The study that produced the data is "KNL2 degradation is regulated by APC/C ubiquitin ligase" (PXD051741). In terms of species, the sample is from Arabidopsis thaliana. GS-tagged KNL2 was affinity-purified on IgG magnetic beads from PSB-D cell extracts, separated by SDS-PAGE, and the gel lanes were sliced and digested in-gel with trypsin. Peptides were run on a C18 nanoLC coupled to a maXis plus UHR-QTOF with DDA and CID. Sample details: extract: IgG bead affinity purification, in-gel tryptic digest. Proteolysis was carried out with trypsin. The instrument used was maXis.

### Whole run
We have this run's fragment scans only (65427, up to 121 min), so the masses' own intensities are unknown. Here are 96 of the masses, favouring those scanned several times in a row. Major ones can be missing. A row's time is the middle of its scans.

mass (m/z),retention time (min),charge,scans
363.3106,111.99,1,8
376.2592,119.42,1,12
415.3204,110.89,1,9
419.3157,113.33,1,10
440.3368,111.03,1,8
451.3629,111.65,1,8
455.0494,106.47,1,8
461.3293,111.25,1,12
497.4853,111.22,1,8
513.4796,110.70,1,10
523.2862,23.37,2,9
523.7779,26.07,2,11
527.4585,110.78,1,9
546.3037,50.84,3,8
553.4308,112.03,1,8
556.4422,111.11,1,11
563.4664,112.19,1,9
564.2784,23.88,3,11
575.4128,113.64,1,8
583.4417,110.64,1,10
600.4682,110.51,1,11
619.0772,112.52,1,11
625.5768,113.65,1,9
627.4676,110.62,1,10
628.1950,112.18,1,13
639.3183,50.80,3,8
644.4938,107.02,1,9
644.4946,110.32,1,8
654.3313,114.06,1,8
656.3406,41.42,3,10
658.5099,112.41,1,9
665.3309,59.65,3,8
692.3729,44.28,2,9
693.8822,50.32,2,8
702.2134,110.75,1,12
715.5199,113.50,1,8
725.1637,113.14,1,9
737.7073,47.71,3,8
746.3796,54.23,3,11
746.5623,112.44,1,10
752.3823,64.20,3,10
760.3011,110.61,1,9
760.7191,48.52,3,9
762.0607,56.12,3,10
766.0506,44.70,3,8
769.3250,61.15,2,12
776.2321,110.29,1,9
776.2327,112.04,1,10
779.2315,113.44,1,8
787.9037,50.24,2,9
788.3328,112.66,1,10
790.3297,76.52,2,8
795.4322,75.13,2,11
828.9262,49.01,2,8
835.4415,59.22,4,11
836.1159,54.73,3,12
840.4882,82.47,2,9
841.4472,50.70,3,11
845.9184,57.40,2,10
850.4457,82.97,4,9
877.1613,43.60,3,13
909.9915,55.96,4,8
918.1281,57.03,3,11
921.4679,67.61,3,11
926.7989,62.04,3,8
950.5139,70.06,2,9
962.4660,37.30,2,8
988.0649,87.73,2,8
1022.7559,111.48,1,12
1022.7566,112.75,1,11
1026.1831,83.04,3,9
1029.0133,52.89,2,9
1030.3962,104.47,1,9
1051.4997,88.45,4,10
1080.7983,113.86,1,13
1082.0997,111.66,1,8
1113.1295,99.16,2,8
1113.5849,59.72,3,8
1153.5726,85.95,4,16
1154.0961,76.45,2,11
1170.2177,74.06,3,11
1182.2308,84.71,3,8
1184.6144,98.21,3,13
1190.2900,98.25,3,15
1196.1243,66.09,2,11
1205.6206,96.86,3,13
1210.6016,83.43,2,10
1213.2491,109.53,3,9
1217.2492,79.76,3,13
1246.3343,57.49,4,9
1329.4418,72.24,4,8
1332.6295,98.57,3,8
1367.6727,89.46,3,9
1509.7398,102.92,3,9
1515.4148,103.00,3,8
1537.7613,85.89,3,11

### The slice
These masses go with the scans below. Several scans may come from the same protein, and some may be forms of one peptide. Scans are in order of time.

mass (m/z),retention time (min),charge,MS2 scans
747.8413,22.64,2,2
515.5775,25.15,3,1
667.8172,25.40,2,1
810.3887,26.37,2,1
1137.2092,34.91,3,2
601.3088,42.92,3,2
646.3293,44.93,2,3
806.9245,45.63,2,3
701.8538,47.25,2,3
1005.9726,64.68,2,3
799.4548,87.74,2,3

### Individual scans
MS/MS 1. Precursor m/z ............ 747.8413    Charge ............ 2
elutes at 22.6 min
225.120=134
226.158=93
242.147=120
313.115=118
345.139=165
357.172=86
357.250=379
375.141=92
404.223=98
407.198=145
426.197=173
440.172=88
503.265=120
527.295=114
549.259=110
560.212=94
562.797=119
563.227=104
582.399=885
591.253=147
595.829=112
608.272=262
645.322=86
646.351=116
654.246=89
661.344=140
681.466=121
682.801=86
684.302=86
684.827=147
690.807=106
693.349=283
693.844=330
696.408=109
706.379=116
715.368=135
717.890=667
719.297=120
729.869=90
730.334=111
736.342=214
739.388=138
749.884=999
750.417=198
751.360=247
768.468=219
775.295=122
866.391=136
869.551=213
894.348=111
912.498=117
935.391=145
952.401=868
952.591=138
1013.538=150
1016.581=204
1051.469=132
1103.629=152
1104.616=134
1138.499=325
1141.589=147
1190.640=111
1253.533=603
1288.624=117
Call: LQDSVSEQSNMEK
Confidence: firm, 99%
Source protein: Nuclear-pore anchor (NUA, A4GSN8)
Fragment annotation:
225.120  b2-NH3+
242.147  b2+
345.139  internal-SEQ
357.172  b3+
407.198  y3+
426.197  b4-H2O+
591.253  y5-NH3+
608.272  y5+
719.297  y6-NH3+
736.342  y6+
935.391  y8-NH3+
952.401  y8+
1051.469  y9+
1138.499  y10+
1253.533  y11+
Probable co-eluting peptide: DSTSSM[+15.9949]TSVPKPLK [z=2] - y3+ 357.250, y5+ 582.399, y6+ 681.466, y9+ 1016.581, y11+ 1190.640

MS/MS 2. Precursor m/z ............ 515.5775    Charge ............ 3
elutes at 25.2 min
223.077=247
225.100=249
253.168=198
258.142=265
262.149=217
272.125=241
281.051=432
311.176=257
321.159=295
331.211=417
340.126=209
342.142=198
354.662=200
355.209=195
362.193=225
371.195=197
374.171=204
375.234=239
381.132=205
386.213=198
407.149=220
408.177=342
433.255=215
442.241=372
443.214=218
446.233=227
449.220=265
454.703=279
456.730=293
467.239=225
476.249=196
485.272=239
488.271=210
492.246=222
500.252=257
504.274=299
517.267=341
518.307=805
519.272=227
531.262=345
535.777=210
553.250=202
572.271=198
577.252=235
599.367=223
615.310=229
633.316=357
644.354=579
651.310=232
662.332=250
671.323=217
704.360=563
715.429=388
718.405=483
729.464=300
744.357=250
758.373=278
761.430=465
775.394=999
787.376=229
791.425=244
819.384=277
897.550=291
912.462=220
Call: ESSESLHAAEEISR
Confidence: firm, 99%
Source protein: Nuclear-pore anchor (NUA, A4GSN8)
Fragment annotation:
262.149  y2+
375.234  y3+
456.730  y8++
504.274  y4+
615.310  y5-H2O+
633.316  y5+
704.360  y6+
758.373  y7-NH3+
775.394  y7+
912.462  y8+

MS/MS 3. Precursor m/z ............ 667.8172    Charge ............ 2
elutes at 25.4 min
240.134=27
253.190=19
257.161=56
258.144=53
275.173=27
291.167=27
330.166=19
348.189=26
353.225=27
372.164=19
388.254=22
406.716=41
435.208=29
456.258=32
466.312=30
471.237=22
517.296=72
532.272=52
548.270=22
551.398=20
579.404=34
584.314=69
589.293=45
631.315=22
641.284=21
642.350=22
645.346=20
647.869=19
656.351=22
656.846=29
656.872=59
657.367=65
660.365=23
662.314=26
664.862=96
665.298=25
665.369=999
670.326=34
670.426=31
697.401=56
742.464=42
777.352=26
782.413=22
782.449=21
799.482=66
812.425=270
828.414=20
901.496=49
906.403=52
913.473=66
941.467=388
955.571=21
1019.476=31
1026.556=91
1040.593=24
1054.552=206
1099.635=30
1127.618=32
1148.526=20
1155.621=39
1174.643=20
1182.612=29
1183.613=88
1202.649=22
Call: VSELENDC[+57.0215]IQK
Confidence: good, 90%
Source protein: Nuclear-pore anchor (NUA, A4GSN8)
Fragment annotation:
257.161  y2-H2O+
258.144  y2-NH3+
275.173  y2+
388.254  y3+
777.352  y6+
906.403  y7+
1019.476  y8+
1148.526  y9+

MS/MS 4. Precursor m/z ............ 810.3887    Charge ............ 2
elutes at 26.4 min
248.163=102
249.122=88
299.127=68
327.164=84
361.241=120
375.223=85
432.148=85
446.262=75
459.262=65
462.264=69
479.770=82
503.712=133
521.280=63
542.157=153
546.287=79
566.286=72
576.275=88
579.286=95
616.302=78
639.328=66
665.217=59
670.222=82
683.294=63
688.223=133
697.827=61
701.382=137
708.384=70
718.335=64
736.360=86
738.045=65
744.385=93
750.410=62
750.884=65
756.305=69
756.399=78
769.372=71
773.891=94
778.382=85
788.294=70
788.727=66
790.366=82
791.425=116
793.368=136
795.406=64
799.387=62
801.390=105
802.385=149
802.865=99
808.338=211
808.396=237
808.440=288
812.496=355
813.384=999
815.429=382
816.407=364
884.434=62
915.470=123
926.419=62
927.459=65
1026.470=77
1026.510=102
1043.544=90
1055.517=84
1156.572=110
Call: FTSQTQAM[+15.9949]NAYITK
Confidence: good, 90%
Source protein: RRM domain-containing protein (At5g02740, A0A178UQM0)
Fragment annotation:
248.163  y2+
249.122  b2+
361.241  y3+
801.390  p-H2O++
927.459  y8+
1055.517  y9+
1156.572  y10+

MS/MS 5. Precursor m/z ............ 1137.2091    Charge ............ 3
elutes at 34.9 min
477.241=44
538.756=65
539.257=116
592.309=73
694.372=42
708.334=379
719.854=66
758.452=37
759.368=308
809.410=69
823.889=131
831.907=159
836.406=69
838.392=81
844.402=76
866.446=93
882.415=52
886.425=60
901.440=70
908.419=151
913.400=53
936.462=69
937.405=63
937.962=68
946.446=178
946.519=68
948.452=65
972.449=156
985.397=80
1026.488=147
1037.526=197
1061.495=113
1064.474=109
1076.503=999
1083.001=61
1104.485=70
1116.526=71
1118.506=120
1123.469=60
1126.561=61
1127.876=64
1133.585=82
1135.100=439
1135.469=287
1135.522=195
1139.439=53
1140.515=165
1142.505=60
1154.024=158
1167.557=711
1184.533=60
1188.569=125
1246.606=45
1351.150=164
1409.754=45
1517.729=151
Call: SIASNSQVSTKPTDM[+15.9949]VTEPSSGIPAAEPSTM[+15.9949]TR
Confidence: good, 90%
Source protein: Nuclear-pore anchor (NUA, A4GSN8)
Fragment annotation:
538.756  y10++
592.309  b12-NH3++
708.334  y6+
759.368  y15++
823.889  y16++
831.907  b16++
908.419  y8+
1076.503  y10+
1154.024  y22++
1167.557  b23++
1246.606  y12+
1517.729  y15+

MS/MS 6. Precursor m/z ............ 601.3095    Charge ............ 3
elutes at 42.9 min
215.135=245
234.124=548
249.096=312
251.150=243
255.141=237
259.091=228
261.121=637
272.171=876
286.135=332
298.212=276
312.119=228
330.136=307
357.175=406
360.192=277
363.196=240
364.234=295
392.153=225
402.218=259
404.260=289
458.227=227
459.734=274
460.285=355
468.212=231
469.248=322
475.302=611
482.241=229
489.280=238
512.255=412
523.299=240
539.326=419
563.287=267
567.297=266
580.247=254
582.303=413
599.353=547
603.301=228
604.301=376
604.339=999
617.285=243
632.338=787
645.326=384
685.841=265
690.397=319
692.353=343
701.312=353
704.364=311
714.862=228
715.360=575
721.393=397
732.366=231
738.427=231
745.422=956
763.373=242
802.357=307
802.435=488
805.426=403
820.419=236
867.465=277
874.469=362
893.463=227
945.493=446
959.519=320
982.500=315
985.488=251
Call: NFLHLLEDSEEATKR
Confidence: firm, 99%
Source protein: Nuclear-pore anchor (NUA, A4GSN8)
Fragment annotation:
234.124  a2+
364.234  internal-LHL
404.260  y3+
475.302  y4+
512.255  b4+
563.287  y14+++
604.339  y5+
715.360  y6-H2O+
721.393  b6-NH3+
738.427  b6+
820.419  y7+
867.465  b7+
982.500  b8+

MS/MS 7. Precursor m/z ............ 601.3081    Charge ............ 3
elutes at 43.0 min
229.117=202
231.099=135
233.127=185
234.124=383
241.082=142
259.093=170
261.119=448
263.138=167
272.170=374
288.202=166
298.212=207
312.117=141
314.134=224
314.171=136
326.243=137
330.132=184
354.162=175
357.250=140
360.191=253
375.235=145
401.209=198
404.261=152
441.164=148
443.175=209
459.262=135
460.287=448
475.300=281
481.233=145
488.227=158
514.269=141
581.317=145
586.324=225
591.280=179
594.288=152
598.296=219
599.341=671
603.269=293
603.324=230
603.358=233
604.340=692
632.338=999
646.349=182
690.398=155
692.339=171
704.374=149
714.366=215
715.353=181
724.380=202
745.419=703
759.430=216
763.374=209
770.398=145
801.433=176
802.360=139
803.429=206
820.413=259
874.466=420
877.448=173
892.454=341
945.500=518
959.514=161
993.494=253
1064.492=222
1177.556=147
Same precursor as scan 6 and at about the same time. Recurring here: that scan's y3+, y4+, y5+ and y7+.
Call: NFLHLLEDSEEATKR
Confidence: firm, 99%
Source protein: Nuclear-pore anchor (NUA, A4GSN8)
Fragment annotation:
234.124  a2+
404.261  y3+
475.300  y4+
514.269  y13+++
586.324  y5-H2O+
591.280  b10-NH3++
604.340  y5+
714.366  y12++
820.413  y7+
1064.492  y9+
1177.556  y10+

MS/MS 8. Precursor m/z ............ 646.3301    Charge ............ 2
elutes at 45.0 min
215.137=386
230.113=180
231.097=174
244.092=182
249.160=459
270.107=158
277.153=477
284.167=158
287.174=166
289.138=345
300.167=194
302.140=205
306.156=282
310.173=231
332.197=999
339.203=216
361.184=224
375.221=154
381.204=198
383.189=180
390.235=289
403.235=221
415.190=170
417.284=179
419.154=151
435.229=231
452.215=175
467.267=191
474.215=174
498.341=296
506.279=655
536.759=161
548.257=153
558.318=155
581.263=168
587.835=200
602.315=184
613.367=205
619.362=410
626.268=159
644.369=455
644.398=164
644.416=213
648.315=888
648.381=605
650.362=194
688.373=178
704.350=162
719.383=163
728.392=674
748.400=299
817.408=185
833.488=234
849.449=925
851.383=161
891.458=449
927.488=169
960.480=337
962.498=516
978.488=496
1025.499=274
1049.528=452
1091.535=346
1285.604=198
Call: EIAETEISLMR
Confidence: firm, 99%
Source protein: Nuclear-pore anchor (NUA, A4GSN8)
Fragment annotation:
215.137  a2+
289.138  y2-NH3+
306.156  y2+
506.279  y4+
619.362  y5+
748.400  y6+
849.449  y7+
960.480  y8-H2O+
978.488  y8+
1049.528  y9+

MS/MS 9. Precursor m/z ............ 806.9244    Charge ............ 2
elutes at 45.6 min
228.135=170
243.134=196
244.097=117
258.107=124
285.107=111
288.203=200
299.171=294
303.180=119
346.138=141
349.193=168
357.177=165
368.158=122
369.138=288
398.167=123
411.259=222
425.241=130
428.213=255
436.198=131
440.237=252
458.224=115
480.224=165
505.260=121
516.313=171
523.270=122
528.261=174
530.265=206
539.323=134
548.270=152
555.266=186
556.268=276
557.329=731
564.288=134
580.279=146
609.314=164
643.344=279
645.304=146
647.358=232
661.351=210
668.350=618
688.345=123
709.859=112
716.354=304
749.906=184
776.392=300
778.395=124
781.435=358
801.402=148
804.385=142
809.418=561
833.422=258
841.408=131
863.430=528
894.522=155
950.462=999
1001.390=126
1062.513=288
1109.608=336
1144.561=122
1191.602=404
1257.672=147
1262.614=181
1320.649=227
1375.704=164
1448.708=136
Call: NIEFSQLIIDHQR
Confidence: firm, 99%
Source protein: Nuclear-pore anchor (NUA, A4GSN8)
Fragment annotation:
228.135  b2+
303.180  y2+
357.177  b3+
440.237  y3+
555.266  y4+
668.350  y5+
749.906  y12++
781.435  y6+
894.522  y7+
1109.608  y9+

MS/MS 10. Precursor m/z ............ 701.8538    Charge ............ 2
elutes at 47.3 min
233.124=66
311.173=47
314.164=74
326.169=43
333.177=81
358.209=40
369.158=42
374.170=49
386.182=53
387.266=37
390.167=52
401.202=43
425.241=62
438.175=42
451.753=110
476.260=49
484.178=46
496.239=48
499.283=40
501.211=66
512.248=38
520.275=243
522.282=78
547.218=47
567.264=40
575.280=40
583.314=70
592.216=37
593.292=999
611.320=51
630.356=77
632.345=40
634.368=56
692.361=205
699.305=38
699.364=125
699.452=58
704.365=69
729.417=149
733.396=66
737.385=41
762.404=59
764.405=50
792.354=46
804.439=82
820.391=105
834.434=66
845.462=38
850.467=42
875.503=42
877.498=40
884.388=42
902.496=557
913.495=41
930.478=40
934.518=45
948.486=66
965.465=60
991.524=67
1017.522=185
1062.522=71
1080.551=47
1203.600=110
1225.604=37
Call: AQWDPIVPYEGK
Confidence: firm, 99%
Source protein: RRM domain-containing protein (At5g02740, A0A178UQM0)
Fragment annotation:
326.169  internal-DPI
333.177  y3+
369.158  b3-NH3+
386.182  b3+
390.167  internal-PYE
425.241  internal-DPIV
451.753  y8++
484.178  b4-NH3+
496.239  y4+
501.211  b4+
512.248  internal-WDPI
575.280  y5-H2O+
593.292  y5+
692.361  y6+
902.496  y8+
1017.522  y9+
1203.600  y10+

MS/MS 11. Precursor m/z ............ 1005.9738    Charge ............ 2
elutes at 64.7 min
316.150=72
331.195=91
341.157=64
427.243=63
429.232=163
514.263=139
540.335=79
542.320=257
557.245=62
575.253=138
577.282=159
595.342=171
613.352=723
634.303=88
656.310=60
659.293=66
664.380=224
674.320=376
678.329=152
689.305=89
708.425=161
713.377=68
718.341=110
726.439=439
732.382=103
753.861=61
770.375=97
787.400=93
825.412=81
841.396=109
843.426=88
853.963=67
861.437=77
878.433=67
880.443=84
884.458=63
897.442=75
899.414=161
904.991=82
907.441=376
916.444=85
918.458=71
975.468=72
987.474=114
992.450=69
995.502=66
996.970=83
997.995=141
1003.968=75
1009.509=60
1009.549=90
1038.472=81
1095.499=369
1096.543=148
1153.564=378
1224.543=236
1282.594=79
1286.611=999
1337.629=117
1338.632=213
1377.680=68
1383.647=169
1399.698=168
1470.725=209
Call: TDIMNVLEGC[+57.0215]SLTSDDLK
Confidence: firm, 99%
Source protein: RRM domain-containing protein (At5g02740, A0A178UQM0)
Fragment annotation:
557.245  b5-H2O+
575.253  b5+
577.282  y5+
656.310  b6-H2O+
674.320  b6+
678.329  y6+
770.375  b7-NH3+
787.400  b7+
841.396  y15++
878.433  y8+
899.414  b8-NH3+
916.444  b8+
996.970  p-H2O++
1038.472  y9+
1095.499  y10+
1224.543  y11+
1337.629  y12+

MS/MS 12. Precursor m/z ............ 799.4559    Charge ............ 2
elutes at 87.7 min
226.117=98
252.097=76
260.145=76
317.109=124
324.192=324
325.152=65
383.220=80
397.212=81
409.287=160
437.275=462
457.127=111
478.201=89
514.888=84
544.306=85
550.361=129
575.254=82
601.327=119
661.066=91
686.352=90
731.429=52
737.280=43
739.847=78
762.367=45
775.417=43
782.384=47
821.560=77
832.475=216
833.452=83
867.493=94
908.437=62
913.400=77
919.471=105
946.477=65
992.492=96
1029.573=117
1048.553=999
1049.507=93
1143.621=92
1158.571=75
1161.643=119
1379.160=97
Call: [-17.0265]-QVILLSETIQELTK
Confidence: good, 90%
Source protein: Nuclear-pore anchor (NUA, A4GSN8)
Fragment annotation:
324.192  b3+
437.275  b4+
550.361  b5+
601.327  y5-NH3+
731.429  y6+
832.475  y7+
867.493  b8+
1048.553  y9+
1143.621  y10-H2O+
1161.643  y10+

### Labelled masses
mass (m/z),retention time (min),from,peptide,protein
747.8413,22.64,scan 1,LQDSVSEQSNMEK,NUA
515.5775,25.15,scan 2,ESSESLHAAEEISR,NUA
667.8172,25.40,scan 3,VSELENDC[+57.0215]IQK,NUA
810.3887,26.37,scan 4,FTSQTQAM[+15.9949]NAYITK,RRM domain-containing protein (A0A178UQM0)
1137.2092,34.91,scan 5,SIASNSQVSTKPTDM[+15.9949]VTEPSSGIPAAEPSTM[+15.9949]TR,NUA
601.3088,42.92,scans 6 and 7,NFLHLLEDSEEATKR,NUA
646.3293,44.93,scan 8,EIAETEISLMR,NUA
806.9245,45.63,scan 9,NIEFSQLIIDHQR,NUA
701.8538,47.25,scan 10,AQWDPIVPYEGK,RRM domain-containing protein (A0A178UQM0)
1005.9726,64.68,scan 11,TDIMNVLEGC[+57.0215]SLTSDDLK,RRM domain-containing protein (A0A178UQM0)
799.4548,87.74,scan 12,[-17.0265]-QVILLSETIQELTK,NUA

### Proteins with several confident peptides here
- Scans 1, 2, 3, 5, 6, 7, 8, 9 and 12: 8 peptides of Nuclear-pore anchor (NUA, A4GSN8). These scans cover residues 476-488, 672-686, 751-763, 767-780, 1014-1024, 1091-1104, 1213-1223 and 1624-1656 of its 2093 residues.
- Scans 4, 10 and 11: 3 peptides of RRM domain-containing protein (At5g02740, A0A178UQM0). These scans cover residues 76-93, 139-150 and 199-212 of its 228 residues.